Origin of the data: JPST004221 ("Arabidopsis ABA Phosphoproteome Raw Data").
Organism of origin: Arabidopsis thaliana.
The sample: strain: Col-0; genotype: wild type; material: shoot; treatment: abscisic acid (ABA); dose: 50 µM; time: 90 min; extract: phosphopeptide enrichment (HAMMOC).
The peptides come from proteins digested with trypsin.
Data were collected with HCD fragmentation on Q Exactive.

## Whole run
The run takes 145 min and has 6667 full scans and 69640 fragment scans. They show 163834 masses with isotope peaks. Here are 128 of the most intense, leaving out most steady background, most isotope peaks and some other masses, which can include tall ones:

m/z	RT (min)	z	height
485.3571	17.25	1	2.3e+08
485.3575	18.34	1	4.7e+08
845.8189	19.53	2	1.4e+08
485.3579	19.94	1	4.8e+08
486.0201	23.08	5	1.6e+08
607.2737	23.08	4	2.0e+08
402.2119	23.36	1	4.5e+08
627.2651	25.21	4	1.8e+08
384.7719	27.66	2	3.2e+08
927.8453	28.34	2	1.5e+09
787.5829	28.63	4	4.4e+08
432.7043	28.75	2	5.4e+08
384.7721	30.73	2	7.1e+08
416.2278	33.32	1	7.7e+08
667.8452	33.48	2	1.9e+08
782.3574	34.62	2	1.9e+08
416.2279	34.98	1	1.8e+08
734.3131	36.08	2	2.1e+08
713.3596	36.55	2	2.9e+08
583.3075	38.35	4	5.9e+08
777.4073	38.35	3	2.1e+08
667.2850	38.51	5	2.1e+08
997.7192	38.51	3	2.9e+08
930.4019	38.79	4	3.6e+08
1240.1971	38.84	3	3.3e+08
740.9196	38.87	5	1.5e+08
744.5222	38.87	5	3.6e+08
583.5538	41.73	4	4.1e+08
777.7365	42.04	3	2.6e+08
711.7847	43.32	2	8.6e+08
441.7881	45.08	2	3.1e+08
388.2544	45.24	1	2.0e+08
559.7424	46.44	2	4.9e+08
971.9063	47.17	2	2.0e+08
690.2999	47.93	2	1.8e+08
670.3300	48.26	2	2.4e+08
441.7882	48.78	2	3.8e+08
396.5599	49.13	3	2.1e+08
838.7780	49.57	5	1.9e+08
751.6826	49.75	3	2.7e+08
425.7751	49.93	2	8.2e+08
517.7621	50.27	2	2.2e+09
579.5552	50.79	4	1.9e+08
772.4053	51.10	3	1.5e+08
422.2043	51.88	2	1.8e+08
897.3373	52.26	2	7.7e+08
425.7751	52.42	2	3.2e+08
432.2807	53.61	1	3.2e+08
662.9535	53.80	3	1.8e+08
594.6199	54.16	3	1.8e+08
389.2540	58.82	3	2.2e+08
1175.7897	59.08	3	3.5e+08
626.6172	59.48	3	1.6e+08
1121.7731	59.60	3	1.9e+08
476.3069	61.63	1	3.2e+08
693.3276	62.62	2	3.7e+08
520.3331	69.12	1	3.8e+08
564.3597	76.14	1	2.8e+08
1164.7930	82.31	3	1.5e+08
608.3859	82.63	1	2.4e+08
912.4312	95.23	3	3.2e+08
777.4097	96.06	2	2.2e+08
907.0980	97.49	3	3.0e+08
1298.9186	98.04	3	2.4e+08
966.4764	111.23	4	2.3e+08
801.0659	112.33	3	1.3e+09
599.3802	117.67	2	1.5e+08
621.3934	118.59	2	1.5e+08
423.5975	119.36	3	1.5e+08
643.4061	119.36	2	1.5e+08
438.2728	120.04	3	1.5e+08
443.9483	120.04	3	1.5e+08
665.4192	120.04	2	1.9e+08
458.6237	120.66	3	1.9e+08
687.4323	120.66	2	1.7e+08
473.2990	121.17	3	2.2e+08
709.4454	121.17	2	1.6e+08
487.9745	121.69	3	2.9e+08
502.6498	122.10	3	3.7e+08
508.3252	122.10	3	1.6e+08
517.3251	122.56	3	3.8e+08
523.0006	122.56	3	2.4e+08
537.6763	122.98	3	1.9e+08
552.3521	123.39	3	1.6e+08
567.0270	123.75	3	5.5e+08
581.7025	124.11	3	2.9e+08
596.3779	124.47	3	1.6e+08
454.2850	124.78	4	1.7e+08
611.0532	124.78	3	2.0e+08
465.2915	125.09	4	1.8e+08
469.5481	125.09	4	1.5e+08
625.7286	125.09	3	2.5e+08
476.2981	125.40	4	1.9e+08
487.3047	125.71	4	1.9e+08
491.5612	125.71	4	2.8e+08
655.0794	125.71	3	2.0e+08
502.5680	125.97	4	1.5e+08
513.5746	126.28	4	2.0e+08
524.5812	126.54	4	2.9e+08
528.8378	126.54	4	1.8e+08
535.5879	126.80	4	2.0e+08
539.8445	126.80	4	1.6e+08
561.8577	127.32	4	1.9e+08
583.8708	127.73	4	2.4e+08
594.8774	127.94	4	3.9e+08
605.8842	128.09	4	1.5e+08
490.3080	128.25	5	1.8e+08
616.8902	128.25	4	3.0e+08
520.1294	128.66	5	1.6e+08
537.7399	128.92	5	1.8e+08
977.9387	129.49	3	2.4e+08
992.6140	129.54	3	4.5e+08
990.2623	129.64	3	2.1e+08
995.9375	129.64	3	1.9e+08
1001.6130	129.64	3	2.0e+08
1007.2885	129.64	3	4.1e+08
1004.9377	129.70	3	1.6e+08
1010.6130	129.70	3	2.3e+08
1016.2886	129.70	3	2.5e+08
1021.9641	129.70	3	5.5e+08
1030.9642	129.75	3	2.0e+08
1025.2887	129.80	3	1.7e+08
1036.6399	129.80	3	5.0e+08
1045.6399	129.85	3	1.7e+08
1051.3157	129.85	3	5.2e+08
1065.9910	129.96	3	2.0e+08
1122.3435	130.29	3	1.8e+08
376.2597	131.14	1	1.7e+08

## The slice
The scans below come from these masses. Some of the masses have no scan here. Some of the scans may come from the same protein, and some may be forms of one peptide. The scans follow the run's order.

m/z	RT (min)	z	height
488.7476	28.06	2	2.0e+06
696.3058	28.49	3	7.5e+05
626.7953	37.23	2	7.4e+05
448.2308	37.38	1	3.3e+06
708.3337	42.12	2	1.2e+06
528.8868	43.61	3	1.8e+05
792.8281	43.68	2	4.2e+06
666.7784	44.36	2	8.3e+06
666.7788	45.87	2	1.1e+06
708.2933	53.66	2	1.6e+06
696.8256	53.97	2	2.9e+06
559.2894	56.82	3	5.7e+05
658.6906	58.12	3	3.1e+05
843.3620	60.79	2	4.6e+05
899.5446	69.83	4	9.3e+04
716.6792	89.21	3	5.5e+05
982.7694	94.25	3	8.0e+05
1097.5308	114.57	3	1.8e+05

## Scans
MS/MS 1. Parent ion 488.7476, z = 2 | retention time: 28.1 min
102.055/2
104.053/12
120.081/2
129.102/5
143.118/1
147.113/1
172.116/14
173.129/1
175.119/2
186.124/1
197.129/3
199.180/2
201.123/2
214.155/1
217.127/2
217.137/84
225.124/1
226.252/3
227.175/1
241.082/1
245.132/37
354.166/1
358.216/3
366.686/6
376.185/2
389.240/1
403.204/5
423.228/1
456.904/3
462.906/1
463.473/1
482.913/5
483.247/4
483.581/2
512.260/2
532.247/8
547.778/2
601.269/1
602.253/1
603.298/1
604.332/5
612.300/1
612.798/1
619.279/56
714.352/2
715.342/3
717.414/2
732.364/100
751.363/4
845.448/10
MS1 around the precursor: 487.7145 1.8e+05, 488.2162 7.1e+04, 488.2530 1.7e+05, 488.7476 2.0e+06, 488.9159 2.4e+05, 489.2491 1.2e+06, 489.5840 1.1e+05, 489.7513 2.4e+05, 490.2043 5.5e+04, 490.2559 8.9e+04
Assignments:
y1 175.119
y3 403.204
y4 532.247
y5 619.279
y6 732.364
y6^2 366.686
y7 845.448
y7^2 423.228
b2 245.132
b3 358.216
y5-18 601.269
y5-17 602.253
y6-18 714.352
y6-17 715.342
a2 217.137
int IS-28 173.129
int II-28 199.180
int IS 201.123
int II 227.175
immonium E 102.055
immonium M 104.053
Possible identities:
1. MIISENNR (very high, 99%)
From: Small ribosomal subunit protein eS10z (RPS10A, Q9SW09)

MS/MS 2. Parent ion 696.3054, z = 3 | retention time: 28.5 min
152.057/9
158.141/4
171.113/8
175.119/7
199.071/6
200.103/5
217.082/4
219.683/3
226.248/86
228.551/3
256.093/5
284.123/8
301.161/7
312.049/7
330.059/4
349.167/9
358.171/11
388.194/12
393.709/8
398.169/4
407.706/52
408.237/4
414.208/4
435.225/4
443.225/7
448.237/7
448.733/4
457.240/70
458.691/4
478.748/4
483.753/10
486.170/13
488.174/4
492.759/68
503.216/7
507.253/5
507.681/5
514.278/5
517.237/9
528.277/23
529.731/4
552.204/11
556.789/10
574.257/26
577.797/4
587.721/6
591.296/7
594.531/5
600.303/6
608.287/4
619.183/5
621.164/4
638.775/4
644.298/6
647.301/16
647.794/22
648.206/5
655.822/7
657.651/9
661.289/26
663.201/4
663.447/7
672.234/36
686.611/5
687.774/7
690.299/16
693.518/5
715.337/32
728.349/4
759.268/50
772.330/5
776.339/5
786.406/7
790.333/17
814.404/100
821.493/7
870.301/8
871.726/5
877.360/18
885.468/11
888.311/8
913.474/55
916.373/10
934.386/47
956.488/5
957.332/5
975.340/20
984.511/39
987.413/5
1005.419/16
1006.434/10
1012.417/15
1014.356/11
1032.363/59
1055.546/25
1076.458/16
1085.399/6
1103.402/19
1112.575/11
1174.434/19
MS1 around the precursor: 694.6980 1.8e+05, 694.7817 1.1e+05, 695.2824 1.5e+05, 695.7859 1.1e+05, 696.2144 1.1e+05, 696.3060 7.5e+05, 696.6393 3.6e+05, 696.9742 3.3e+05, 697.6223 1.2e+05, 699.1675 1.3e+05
Assignments:
y1 175.119
y4 486.170
y6 672.234
y7 759.268
y8 888.311
y9 975.340
y9^2 488.174
y10 1032.363
y11 1103.402
y11^2 552.204
y12 1174.434
y12^2 587.721
b3 414.208
b5 644.298
b6 715.337
b6^2 358.171
b7 814.404
b7^2 407.706
b8 913.474
b8^2 457.240
b9 984.511
b9^2 492.759
b10 1055.546
b10^2 528.277
b11 1112.575
b11^2 556.789
b12^2 600.303
y3-98 301.161
y4-98 388.194
y5-98 517.237
y6-98 574.257
y7-98 661.289
y8-98 790.333
y8-18 870.301
y9-98 877.360
y9-18 957.332
y10-98 934.386
y10-18 1014.356
y10-18^2 507.681
y11-98 1005.419
y11-18 1085.399
y11-98^2 503.216
y12-98 1076.458
b6-18^2 349.167
b8-18^2 448.237
b9-18^2 483.753
b12-18^2 591.296
b13-18^2 655.822
a7 786.406
precursor-18^3 690.299
int AV 171.113
int SE-18 199.071
int AAG 200.103
int SE 217.082
Possible identities:
1. ERQETAVVAAGSESGESGS[Phospho]R (moderate, 75%)
2. ERQETAVVAAGSESGES[Phospho]GSR (very low, 20%)
From: Probable serine/threonine-protein kinase At1g01540 (At1g01540, Q3EDL4)

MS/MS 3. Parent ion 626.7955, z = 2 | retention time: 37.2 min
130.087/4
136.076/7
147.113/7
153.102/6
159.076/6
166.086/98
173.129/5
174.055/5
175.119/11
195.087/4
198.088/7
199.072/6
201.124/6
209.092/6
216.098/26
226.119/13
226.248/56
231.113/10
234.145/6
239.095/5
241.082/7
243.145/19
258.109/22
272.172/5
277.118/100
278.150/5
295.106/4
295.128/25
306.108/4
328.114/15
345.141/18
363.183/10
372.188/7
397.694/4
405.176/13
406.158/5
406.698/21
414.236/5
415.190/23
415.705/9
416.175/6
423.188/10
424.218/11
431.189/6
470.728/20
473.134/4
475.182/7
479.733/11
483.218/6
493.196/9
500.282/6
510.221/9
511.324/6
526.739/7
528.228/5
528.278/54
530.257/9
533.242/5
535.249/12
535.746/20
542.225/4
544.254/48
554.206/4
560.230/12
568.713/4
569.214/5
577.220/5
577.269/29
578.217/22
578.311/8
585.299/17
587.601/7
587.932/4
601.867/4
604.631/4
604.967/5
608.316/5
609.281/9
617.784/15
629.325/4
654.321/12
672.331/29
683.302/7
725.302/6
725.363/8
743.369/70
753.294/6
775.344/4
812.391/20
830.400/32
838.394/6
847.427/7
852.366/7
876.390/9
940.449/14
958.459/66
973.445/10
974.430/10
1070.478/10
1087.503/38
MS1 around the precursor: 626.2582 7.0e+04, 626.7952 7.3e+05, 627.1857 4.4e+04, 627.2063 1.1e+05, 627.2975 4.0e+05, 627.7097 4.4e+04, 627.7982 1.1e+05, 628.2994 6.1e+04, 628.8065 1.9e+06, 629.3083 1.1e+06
Assignments:
y1 166.086
y2 295.128
y3 423.188
y4 510.221
y8 838.394
b2 243.145
b4 415.190
b5 528.278
b6 585.299
b7 672.331
b8 743.369
b8^2 372.188
b9 830.400
b9^2 415.705
b10 958.459
b10^2 479.733
b11 1087.503
b11^2 544.254
y2-18 277.118
y3-18 405.176
y3-17 406.158
y4-17 493.196
b2-17 226.119
b7-18 654.321
b8-18 725.363
b8-18^2 363.183
b9-18 812.391
b9-18^2 406.698
b10-18 940.449
b10-18^2 470.728
b11-17 1070.478
b11-18^2 535.249
b11-17^2 535.746
a3 272.172
a5 500.282
precursor-18^2 617.784
int SA 159.076
int SQ-18 198.088
int SQ 216.098
int QE 258.109
int SQE 345.141
int KGDI 414.236
int ASQE 416.175
Possible identities:
1. NKGDIGSASQEF (very high, 99%)
From: Probable histone H2AXa (At1g08880, O04848) (or a close relative)

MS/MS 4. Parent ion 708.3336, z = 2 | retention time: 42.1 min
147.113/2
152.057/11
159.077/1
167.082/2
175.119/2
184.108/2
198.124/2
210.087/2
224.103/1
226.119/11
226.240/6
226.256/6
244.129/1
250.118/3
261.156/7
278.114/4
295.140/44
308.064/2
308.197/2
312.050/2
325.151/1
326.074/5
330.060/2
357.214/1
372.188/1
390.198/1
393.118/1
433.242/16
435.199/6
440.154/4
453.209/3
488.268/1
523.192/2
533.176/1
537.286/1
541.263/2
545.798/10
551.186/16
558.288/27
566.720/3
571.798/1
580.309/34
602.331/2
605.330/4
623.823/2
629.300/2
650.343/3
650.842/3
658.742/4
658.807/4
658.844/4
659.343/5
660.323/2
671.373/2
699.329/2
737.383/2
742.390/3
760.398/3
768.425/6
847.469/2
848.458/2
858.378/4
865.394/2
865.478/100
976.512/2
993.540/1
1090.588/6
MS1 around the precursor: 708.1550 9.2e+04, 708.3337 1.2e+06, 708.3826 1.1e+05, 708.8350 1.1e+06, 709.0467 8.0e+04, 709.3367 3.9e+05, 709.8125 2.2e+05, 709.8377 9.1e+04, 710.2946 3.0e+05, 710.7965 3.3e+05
Assignments:
y1 147.113
y2 261.156
y3 390.198
y5 558.288
y6 671.373
y7 768.425
y8 865.478
y8^2 433.242
y9 993.540
y10 1090.588
y10^2 545.798
y11^2 629.300
b2 159.077
b3 326.074
b5 551.186
b8 858.378
y2-17 244.129
y3-18 372.188
y5-17 541.263
y8-18 847.469
y8-17 848.458
y9-17 976.512
y9-18^2 488.268
y10-17^2 537.286
y11-98^2 580.309
y12-98^2 623.823
b3-18 308.064
b4-98 325.151
b5-98 453.209
b5-18 533.176
b8-98 760.398
a5 523.192
precursor-98^2 659.343
precursor-18^2 699.329
int PQ-28 198.124
int PQ 226.119
int PPL 308.197
int S[Phospho]PQ 393.118
int PPLPAE 605.330
Possible identities:
1. ASS[Phospho]PQPPLPAENK (very high, 99%)
From: Myb family transcription factor PHL6 (PHL6, Q949U2)

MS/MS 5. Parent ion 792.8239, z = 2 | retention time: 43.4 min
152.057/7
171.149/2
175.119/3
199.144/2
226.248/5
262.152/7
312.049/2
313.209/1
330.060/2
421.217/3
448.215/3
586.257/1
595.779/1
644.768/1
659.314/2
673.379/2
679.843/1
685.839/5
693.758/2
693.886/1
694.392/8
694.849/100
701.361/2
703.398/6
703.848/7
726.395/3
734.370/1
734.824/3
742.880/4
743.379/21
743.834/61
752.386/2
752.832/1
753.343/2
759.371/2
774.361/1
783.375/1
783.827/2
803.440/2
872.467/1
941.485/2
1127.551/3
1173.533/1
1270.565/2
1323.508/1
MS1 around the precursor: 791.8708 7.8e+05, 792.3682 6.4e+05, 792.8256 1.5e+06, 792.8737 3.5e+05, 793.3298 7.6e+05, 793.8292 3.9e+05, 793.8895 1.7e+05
Assignments:
y1 175.119
y2 262.152
y4 448.215
y11^2 693.758
b2 199.144
b7 803.440
b11 1323.508
y11-98^2 644.768
b8-98 872.467
a2 171.149
precursor-98^2 743.834
precursor-18^2 783.827
Possible identities:
1. VVFSDRVS[Phospho]S[Phospho]GESR (high, 85%)
2. VVFS[Phospho]DRVSS[Phospho]GESR (very low, 15%)
From: Probable serine/threonine-protein kinase At1g01540 (At1g01540, Q3EDL4)

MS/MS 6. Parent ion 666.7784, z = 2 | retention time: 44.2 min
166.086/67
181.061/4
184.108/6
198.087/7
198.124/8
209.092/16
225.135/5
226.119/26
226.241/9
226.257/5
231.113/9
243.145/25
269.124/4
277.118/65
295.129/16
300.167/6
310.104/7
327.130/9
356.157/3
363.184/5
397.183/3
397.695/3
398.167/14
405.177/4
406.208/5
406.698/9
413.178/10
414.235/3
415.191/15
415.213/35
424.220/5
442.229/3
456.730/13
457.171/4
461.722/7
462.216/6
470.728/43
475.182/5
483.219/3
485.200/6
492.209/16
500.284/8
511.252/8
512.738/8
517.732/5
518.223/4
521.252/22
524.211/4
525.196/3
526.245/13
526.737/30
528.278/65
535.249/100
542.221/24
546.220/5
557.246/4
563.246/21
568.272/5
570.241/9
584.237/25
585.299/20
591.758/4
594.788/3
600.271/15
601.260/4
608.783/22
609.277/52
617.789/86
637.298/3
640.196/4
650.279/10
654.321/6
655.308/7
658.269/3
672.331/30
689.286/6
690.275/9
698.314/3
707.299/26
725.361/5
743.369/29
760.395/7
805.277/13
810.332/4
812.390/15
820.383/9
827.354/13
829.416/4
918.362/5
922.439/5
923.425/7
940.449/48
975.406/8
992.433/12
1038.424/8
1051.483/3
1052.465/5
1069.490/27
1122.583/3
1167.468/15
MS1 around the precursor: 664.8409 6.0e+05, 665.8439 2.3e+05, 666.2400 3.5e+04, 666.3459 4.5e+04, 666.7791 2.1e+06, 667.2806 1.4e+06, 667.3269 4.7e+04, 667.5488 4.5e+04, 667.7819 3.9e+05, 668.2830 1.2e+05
Compared with scan 3, this peptide measures about 79.97 Da heavier. Recurring here: scan 3's b2, b4, b5, b6, b7, b8, y1 and y2. Shifted by that mass, divided by the ion's charge: scan 3's b10 to 1038.424, b11 to 1167.468, b11^2 to 584.237, y8 to 918.362.
Assignments:
y1 166.086
y2 295.129
y7 805.277
y8 918.362
b2 243.145
b3 300.167
b4 415.191
b5 528.278
b6 585.299
b7 672.331
b8 743.369
b10 1038.424
b11 1167.468
b11^2 584.237
y2-18 277.118
y3-18 405.177
y4-98 492.209
y5-98 563.246
y6-98 650.279
y7-98 707.299
y8-98 820.383
y10-98 992.433
b2-18 225.135
b2-17 226.119
b4-18 397.183
b4-17 398.167
b5-17 511.252
b6-17 568.272
b7-18 654.321
b7-17 655.308
b8-18 725.361
b8-18^2 363.184
b9-98 812.390
b9-98^2 406.698
b10-98 940.449
b10-98^2 470.728
b11-98 1069.490
b11-98^2 535.249
a5 500.284
precursor-98^2 617.789
precursor-17^2 658.269
int KGDI 414.235
Possible identities:
1. NKGDIGSAS[Phospho]QEF (very high, 99%)
From: Probable histone H2AXa (At1g08880, O04848) (or a close relative)

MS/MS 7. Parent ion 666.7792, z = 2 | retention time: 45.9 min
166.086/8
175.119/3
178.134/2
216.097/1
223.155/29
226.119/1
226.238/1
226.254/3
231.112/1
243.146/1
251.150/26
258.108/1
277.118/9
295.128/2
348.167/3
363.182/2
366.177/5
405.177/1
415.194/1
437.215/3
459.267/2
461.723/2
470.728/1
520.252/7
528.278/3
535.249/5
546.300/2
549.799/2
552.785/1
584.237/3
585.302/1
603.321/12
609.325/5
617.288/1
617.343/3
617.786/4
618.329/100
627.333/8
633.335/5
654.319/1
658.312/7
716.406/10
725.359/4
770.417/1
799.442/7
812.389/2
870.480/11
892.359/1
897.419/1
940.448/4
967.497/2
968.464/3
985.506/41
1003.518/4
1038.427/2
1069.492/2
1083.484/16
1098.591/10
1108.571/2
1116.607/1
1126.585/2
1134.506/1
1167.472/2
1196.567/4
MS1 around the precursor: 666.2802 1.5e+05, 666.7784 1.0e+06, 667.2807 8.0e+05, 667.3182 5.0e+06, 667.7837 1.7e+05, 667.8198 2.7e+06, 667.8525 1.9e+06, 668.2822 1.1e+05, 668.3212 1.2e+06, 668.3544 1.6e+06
The same precursor as scan 6, but 2 min later. A modification may sit on another residue here, which would move the fragments between the two sites. The peaks in common include scan 6's b4, b5, b6, b10, b11, b11^2, y1 and y2.
Assignments:
y1 166.086
y2 295.128
b2 243.146
b4 415.194
b5 528.278
b6 585.302
b10 1038.427
b11 1167.472
b11^2 584.237
y2-18 277.118
y3-18 405.177
b2-17 226.119
b7-98 654.319
b8-98 725.359
b8-98^2 363.182
b9-98 812.389
b9-18 892.359
b10-98 940.448
b10-98^2 470.728
b11-98 1069.492
b11-98^2 535.249
precursor-98^2 617.786
Possible identities:
1. NKGDIGS[Phospho]ASQEF (high, 85%)
From: Probable histone H2AXa (At1g08880, O04848) (or a close relative)

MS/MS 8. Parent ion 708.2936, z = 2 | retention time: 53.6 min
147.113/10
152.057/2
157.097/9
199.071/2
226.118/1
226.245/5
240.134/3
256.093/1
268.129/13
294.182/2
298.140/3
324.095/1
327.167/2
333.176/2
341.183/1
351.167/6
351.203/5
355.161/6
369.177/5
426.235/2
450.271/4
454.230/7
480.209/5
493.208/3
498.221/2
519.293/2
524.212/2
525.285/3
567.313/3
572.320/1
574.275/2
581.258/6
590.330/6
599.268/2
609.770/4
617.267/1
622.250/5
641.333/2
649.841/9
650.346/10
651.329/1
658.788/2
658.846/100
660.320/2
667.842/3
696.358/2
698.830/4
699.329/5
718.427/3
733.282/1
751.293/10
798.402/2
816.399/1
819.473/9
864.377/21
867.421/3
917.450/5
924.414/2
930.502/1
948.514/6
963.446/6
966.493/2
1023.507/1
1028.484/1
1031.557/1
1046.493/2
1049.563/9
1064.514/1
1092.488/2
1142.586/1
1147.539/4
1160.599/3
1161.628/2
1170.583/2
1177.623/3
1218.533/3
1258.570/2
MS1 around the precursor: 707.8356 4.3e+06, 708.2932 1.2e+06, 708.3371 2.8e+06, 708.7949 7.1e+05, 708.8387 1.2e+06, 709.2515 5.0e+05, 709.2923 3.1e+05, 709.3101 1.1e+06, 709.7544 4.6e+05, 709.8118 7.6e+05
Assignments:
y1 147.113
y3 333.176
y4 493.208
y5 622.250
y6 751.293
y7 864.377
y8 963.446
y9 1092.488
b2 157.097
b3 324.095
y6-18 733.282
y10-98^2 581.258
y11-98 1218.533
y11-98^2 609.770
b3-98 226.118
b4-98 355.161
b5-98 454.230
b6-98 567.313
b7-98 696.358
Possible identities:
1. VGS[Phospho]EVLEEC[Carbamidomethyl]GEK (very high, 99%)
From: Aspartate--tRNA ligase 1, cytoplasmic (At4g26870, Q8H104)

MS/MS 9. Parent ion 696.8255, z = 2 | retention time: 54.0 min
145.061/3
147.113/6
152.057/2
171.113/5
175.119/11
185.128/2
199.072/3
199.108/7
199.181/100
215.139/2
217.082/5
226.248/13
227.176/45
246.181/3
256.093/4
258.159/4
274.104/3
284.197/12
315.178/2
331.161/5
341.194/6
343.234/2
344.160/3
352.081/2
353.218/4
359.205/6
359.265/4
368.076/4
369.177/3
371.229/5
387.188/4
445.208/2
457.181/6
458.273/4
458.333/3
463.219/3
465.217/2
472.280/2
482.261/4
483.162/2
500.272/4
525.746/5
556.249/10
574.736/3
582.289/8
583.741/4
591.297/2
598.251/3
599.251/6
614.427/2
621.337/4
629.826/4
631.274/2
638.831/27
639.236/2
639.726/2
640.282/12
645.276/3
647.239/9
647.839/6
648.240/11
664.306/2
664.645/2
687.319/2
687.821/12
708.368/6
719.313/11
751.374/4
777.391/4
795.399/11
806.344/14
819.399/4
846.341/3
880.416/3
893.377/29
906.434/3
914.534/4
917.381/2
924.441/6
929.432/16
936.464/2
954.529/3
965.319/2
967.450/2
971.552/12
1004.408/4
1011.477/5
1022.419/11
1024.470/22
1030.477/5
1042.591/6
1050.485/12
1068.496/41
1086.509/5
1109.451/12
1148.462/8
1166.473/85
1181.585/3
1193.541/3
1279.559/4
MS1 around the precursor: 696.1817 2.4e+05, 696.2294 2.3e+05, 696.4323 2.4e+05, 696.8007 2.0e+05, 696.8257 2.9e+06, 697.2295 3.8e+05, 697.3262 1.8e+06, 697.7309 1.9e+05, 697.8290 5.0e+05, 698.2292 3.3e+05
Assignments:
y1 175.119
y3 457.181
y4 556.249
y5 719.313
y6 806.344
y7 893.377
y8 1022.419
y9 1109.451
y10 1166.473
y10^2 583.741
y11 1279.559
y11^2 640.282
b2 227.176
b3 284.197
b4 371.229
b5 500.272
b9 936.464
y2-98 258.159
y3-98 359.205
y4-98 458.273
y5-98 621.337
y6-98 708.368
y7-98 795.399
y8-98 924.441
y8-18 1004.408
y9-98 1011.477
y10-98 1068.496
y10-18 1148.462
y10-18^2 574.736
y11-98 1181.585
y11-98^2 591.297
y11-18^2 631.274
b4-18 353.218
b5-18 482.261
a2 199.181
a4 343.234
a5 472.280
precursor-98^2 647.839
precursor-18^2 687.821
int GS 145.061
int LG 171.113
int SE-18 199.072
int SE 217.082
int GSE-18 256.093
int GSE 274.104
int LGSE 387.188
Possible identities:
1. LLGSESSYVTT[Phospho]R (moderate, 80%)
2. LLGSESSYVT[Phospho]TR (very low, 20%)
From: Probable serine/threonine-protein kinase At1g01540 (At1g01540, Q3EDL4)

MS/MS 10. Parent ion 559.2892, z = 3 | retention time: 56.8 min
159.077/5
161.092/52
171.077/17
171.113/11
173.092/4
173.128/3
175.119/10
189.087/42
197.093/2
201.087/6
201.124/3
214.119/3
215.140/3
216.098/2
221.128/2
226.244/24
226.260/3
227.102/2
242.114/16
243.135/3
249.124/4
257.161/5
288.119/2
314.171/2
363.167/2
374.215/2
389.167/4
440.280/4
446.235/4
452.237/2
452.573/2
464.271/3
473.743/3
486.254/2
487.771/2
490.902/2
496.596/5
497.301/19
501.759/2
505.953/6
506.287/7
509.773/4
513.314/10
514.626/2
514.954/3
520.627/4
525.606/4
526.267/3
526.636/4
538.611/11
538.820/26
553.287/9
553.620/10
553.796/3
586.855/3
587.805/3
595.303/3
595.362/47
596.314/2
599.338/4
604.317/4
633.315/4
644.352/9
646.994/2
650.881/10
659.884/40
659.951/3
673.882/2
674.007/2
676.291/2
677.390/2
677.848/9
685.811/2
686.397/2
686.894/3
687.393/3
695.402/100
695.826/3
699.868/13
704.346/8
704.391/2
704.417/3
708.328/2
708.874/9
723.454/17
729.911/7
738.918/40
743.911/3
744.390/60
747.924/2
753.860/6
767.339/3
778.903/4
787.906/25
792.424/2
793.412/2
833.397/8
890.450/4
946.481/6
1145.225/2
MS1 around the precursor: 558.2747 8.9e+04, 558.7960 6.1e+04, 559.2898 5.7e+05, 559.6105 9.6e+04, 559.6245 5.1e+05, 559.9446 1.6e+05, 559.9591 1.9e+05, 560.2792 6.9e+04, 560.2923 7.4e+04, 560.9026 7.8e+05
Assignments:
y1 175.119
y4 513.314
y4^2 257.161
y6 723.454
y7^2 440.280
y8^2 497.301
y9^2 587.805
y10^2 644.352
y11^2 708.874
y12^2 744.390
y12^3 496.596
y13^2 787.906
y13^3 525.606
b2 189.087
b4 389.167
y9-98^2 538.820
y10-98^2 595.362
y11-98^2 659.884
y11-18^2 699.868
y12-98^2 695.402
y13-98^2 738.918
y13-18^2 778.903
b2-18 171.077
b3-18 242.114
a2 161.092
precursor-98^3 526.636
precursor-18^3 553.287
precursor-17^3 553.620
int SA 159.077
int AE-28 173.092
int AE 201.087
int EL-28 215.140
int EL 243.135
int SAE 288.119
int AEL 314.171
Possible identities:
1. TSAELT[Phospho]NRPLPIQR (very high, 99%)
From: Putative receptor-like protein kinase (At2g37050, Q9ZQC2)

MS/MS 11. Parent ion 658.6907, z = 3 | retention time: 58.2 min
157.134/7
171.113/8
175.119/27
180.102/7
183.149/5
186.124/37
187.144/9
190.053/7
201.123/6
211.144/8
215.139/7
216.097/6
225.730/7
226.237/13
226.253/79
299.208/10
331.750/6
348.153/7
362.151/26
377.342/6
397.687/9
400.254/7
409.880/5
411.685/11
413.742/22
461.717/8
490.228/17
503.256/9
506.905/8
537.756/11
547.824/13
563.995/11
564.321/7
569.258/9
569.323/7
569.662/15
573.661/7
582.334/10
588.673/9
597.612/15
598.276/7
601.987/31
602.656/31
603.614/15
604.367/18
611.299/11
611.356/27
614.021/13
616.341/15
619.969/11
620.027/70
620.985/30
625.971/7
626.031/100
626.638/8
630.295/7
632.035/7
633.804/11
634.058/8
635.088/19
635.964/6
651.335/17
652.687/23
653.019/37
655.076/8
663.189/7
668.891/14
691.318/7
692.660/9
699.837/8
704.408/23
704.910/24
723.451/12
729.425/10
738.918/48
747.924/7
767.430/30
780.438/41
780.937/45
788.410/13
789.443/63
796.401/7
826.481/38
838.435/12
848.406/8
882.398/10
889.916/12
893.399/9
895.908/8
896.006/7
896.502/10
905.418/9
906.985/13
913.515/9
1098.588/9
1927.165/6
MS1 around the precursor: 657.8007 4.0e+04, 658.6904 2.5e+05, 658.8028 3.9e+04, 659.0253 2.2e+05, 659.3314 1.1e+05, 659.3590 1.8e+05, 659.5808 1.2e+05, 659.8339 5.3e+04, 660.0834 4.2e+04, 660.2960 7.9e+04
Assignments:
y1 175.119
y6 723.451
y9^2 547.824
y10^2 604.367
y11^2 668.891
y12^2 704.408
y14^2 838.435
y15^3 601.987
b2 171.113
b3 299.208
b4 400.254
y13-98^2 738.918
y14-98^2 789.443
precursor-98^3 626.031
precursor-18^3 652.687
precursor-17^3 653.019
y12^2 13C 704.910
Possible identities:
1. LGKTS[Phospho]AELTNRPLPIQR (high, 95%)
2. LGKT[Phospho]SAELTNRPLPIQR (very low, 5%)
From: Putative receptor-like protein kinase (At2g37050, Q9ZQC2)

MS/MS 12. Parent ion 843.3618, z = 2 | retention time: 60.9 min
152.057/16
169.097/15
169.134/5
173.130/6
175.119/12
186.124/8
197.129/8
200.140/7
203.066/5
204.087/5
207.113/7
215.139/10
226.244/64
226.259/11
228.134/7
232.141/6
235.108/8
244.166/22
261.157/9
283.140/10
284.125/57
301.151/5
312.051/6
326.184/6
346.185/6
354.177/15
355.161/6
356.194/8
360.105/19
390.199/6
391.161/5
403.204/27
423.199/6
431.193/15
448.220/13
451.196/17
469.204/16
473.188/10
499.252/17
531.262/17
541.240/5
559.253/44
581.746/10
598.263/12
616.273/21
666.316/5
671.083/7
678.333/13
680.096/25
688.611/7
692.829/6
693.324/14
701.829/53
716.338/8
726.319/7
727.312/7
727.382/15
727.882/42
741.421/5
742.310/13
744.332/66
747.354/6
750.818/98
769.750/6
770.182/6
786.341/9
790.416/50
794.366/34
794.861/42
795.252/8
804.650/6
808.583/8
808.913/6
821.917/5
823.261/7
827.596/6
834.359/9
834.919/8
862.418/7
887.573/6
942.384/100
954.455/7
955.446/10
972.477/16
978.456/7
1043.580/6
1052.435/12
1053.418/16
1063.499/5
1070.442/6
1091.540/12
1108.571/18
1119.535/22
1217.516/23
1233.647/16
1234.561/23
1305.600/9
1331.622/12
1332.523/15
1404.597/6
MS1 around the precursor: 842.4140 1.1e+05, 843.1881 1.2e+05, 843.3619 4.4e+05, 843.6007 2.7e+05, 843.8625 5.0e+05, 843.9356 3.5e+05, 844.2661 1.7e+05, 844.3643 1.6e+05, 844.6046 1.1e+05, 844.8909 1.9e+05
Assignments:
y1 175.119
y2 232.141
y4 346.185
y5 403.204
y6 531.262
y7 678.333
y9 942.384
y10 1070.442
y11 1217.516
y12 1332.523
y14^2 750.818
y15^2 786.341
b4 283.140
b5 354.177
b6 469.204
b7 616.273
b8 744.332
y8-98 747.354
y10-98 972.477
y10-18 1052.435
y10-17 1053.418
y11-98 1119.535
y12-98 1234.561
y13-98 1305.600
y14-98^2 701.829
y14-17^2 742.310
b6-18 451.196
b7-18 598.263
b8-18 726.319
b8-17 727.312
a5 326.184
a8 716.338
precursor-98^2 794.366
precursor-18^2 834.359
int AP 169.097
int PAD 284.125
int APAD 355.161
int DFQ 391.161
int PADF 431.193
int PADFQ 559.253
precursor-98^2 13C 794.861
Possible identities:
1. GGAPADFQPS[Phospho]FQGGGGR (very high, 99%)
From: Small ribosomal subunit protein eS10z (RPS10A, Q9SW09)

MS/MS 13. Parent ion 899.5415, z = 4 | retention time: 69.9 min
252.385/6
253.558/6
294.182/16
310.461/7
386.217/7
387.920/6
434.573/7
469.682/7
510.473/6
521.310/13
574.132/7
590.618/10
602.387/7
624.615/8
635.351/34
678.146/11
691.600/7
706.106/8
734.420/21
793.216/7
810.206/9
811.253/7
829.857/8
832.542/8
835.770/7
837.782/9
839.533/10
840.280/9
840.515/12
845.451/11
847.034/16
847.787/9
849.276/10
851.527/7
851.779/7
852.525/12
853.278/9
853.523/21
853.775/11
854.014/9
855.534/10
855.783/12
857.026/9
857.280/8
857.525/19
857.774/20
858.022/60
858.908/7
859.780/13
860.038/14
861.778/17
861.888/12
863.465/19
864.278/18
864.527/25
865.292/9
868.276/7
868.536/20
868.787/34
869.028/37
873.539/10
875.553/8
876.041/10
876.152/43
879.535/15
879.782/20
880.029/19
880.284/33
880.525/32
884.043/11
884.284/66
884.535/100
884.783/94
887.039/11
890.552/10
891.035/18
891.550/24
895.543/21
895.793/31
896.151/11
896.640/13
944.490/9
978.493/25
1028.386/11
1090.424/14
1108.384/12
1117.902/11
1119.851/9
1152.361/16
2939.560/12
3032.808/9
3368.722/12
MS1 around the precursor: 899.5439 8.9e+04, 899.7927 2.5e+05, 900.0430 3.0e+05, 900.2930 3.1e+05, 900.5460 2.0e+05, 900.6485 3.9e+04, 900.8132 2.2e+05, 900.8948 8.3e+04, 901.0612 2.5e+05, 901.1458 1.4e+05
Assignments: no assignments
Possible identities: unknown

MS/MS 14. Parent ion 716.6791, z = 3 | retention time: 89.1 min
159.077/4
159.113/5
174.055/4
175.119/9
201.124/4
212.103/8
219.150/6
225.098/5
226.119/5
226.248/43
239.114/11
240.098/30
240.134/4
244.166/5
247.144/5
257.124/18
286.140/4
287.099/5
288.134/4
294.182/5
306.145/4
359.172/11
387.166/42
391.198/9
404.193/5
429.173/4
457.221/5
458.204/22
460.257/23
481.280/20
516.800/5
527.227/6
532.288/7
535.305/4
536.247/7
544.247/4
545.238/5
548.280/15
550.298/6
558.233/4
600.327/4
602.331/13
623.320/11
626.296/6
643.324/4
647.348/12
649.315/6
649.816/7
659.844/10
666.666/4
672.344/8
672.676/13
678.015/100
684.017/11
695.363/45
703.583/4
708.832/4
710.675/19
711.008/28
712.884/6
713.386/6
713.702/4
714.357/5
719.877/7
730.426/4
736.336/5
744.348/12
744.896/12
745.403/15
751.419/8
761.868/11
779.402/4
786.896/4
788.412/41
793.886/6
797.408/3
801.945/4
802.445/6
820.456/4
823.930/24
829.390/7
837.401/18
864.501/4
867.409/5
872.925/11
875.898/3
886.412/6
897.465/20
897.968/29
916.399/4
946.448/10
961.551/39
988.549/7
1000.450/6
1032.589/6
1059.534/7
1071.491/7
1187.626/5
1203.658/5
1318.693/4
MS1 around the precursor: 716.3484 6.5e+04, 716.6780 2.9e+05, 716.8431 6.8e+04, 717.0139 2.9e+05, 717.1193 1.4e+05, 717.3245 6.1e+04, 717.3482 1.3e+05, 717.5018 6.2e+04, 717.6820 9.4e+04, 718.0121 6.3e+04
Assignments:
y2 294.182
y4 558.233
y8 1059.534
y12^2 708.832
y13^2 744.348
y14^2 793.886
y15^2 837.401
y16^2 872.925
y17^2 946.448
b2 257.124
b3 404.193
y4-98 460.257
y5-98 623.320
y6-98 751.419
y7-98 864.501
y8-98 961.551
y8-98^2 481.280
y9-98 1032.589
y9-98^2 516.800
y11-98 1203.658
y11-98^2 602.331
y12-98 1318.693
y12-98^2 659.844
y13-98^2 695.363
y14-98^2 744.896
y15-98^2 788.412
y16-98^2 823.930
y17-98^2 897.465
b2-18 239.114
b2-17 240.098
b3-17 387.166
b4-18 457.221
b4-17 458.204
b5-18 544.247
b5-17 545.238
b6-18 643.324
b8-18 829.390
b9-18 886.412
b10-18 1000.450
b11-18 1071.491
b15-18^2 786.896
precursor-98^3 684.017
precursor-18^3 710.675
precursor-17^3 711.008
int AS 159.077
int VAD 286.140
int DGN 287.099
int FAS-18 288.134
int FAS 306.145
y14-98^2 13C 745.403
y17-98^2 13C 897.968
Possible identities:
1. QQFASVADGNAPLKYPS[Phospho]FK (very high, 99%)
From: Uncharacterized protein AT4g39900 (T5J17.70, Q9SMR3)

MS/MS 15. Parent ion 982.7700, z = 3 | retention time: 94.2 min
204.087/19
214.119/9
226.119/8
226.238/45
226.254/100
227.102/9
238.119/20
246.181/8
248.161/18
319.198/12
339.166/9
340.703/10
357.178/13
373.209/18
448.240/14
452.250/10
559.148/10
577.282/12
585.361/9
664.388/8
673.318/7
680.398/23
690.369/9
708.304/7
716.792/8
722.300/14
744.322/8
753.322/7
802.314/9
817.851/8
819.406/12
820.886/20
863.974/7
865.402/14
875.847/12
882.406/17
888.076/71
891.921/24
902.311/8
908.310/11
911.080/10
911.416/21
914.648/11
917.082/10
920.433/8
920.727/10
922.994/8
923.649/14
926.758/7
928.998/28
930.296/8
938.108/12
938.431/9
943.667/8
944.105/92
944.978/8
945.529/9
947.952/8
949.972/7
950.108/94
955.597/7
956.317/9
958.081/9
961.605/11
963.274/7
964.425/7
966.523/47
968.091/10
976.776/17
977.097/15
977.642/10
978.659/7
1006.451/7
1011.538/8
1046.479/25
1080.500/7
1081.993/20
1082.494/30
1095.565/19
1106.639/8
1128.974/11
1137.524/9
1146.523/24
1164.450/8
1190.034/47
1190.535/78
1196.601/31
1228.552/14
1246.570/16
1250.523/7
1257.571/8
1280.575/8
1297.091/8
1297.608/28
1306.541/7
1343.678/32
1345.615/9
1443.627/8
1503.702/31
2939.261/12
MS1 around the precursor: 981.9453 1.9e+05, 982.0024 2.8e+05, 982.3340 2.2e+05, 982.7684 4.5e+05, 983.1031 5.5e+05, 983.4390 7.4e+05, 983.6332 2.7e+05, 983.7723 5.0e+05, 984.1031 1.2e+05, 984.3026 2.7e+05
Assignments:
y2 248.161
y3 319.198
y4 448.240
y5 577.282
y6 690.369
y7 819.406
y9 1095.565
y10 1196.601
y11 1343.678
y12 1503.702
y13^2 820.886
y15^2 891.921
y18^2 1046.479
y19^2 1081.993
y20^2 1146.523
y21^2 1190.034
y22^2 1246.570
y23^2 1297.091
b11 1164.450
b13 1306.541
b14^2 722.300
b15^2 802.314
b16^2 875.847
b20^2 1128.974
b4-98 357.178
b12-98 1137.524
b14-98 1345.615
b14-98^2 673.318
b15-98^2 753.322
precursor-98^3 950.108
precursor-18^3 976.776
precursor-17^3 977.097
y19^2 13C 1082.494
y21^2 13C 1190.535
Possible identities:
1. VS[Phospho]STLSEAHGDAAHC[Carbamidomethyl]FTLYEIEEATK (low, 60%)
2. VSS[Phospho]TLSEAHGDAAHC[Carbamidomethyl]FTLYEIEEATK (very low, 35%)
From: Putative receptor-like protein kinase (At2g37050, Q9ZQC2)

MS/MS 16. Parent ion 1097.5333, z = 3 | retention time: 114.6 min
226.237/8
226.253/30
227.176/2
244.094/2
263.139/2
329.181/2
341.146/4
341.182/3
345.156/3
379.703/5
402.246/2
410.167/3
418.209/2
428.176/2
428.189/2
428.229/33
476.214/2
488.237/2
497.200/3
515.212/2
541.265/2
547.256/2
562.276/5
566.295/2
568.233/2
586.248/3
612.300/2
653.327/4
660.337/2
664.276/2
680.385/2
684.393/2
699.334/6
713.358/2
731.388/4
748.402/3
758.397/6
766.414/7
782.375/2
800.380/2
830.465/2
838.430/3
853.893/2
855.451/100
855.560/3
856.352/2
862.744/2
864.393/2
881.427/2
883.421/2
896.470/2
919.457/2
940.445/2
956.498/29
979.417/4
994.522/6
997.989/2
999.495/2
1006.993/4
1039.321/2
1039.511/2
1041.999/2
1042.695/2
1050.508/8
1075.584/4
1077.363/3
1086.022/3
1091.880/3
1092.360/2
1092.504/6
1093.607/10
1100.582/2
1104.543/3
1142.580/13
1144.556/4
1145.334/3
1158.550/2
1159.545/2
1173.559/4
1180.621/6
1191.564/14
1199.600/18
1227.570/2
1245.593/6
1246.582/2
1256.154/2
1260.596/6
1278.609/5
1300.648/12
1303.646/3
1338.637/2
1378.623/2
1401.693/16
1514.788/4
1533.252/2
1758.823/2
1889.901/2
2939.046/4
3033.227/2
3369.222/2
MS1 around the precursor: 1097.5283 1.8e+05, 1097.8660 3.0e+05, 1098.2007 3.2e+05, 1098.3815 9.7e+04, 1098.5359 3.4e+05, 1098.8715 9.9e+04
Assignments:
y3 402.246
y4 562.276
y6 758.397
y6^2 379.703
y7 855.451
y7^2 428.229
y8 956.498
y9 1142.580
y10 1199.600
y11 1300.648
y12 1401.693
y13 1514.788
y18^2 1006.993
y19^2 1050.508
b6 664.276
b8 864.393
b9 979.417
b10 1092.504
b11 1191.564
b12 1278.609
b18 1889.901
y7-17 838.430
y18-18^2 997.989
y19-17^2 1041.999
b4-98 341.182
b6-98 566.295
b7-98 653.327
b8-98 766.414
b9-98 881.427
b10-98 994.522
b11-18 1173.559
b12-98 1180.621
b12-18 1260.596
int EN 244.094
int QSL 329.181
int PEN 341.146
int TGW 345.156
int SPEN 428.176
int PQSLD 541.265
int PENSAI 612.300
Possible identities:
1. ASLS[Phospho]PQSLDIVSPENSAITTGWTPPVC[Carbamidomethyl]NLR (high, 85%)
2. AS[Phospho]LSPQSLDIVSPENSAITTGWTPPVC[Carbamidomethyl]NLR (very low, 15%)
From: Nuclear poly(A) polymerase 4 (PAPS4, Q8VYW1)

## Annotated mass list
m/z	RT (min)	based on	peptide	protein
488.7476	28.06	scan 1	MIISENNR	RPS10A
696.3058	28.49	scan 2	ERQETAVVAAGSESGESGS[Phospho]R (site uncertain)	At1g01540
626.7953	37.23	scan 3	NKGDIGSASQEF	At1g08880 (or a close relative)
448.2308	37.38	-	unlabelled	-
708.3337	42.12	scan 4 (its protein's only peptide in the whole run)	ASS[Phospho]PQPPLPAENK	PHL6 (rests on one peptide)
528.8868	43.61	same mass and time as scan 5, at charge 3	VVFSDRVS[Phospho]S[Phospho]GESR (site uncertain)	At1g01540
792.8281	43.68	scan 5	VVFSDRVS[Phospho]S[Phospho]GESR (site uncertain)	At1g01540
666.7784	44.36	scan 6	NKGDIGSAS[Phospho]QEF	At1g08880 (or a close relative)
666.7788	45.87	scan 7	NKGDIGS[Phospho]ASQEF	At1g08880 (or a close relative)
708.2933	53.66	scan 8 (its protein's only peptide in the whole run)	VGS[Phospho]EVLEEC[Carbamidomethyl]GEK	At4g26870 (rests on one peptide)
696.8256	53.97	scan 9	LLGSESSYVTT[Phospho]R (site uncertain)	At1g01540
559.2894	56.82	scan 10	TSAELT[Phospho]NRPLPIQR	Putative receptor-like protein kinase (Q9ZQC2)
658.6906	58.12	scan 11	LGKTS[Phospho]AELTNRPLPIQR (site uncertain)	Putative receptor-like protein kinase (Q9ZQC2)
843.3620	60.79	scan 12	GGAPADFQPS[Phospho]FQGGGGR	RPS10A
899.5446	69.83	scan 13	unlabelled	-
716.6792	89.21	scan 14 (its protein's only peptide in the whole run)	QQFASVADGNAPLKYPS[Phospho]FK	T5J17.70 (rests on one peptide)
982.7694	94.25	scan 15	VS[Phospho]STLSEAHGDAAHC[Carbamidomethyl]FTLYEIEEATK (site uncertain)	Putative receptor-like protein kinase (Q9ZQC2)
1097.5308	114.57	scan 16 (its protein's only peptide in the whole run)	ASLS[Phospho]PQSLDIVSPENSAITTGWTPPVC[Carbamidomethyl]NLR (site uncertain)	PAPS4 (rests on one peptide)

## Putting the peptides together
- Scans 1 and 12: 2 peptides of Small ribosomal subunit protein eS10z (RPS10A, Q9SW09). These scans cover residues 1-8 and 140-156 of its 177 residues.
- Scans 2, 5 and 9: 3 peptides of Probable serine/threonine-protein kinase At1g01540 (At1g01540, Q3EDL4). These scans cover residues 100-112, 304-315 and 446-465 of its 472 residues.
- Scans 10, 11 and 15: 3 peptides of Putative receptor-like protein kinase (At2g37050, Q9ZQC2). These scans cover residues 589-631 of its 961 residues.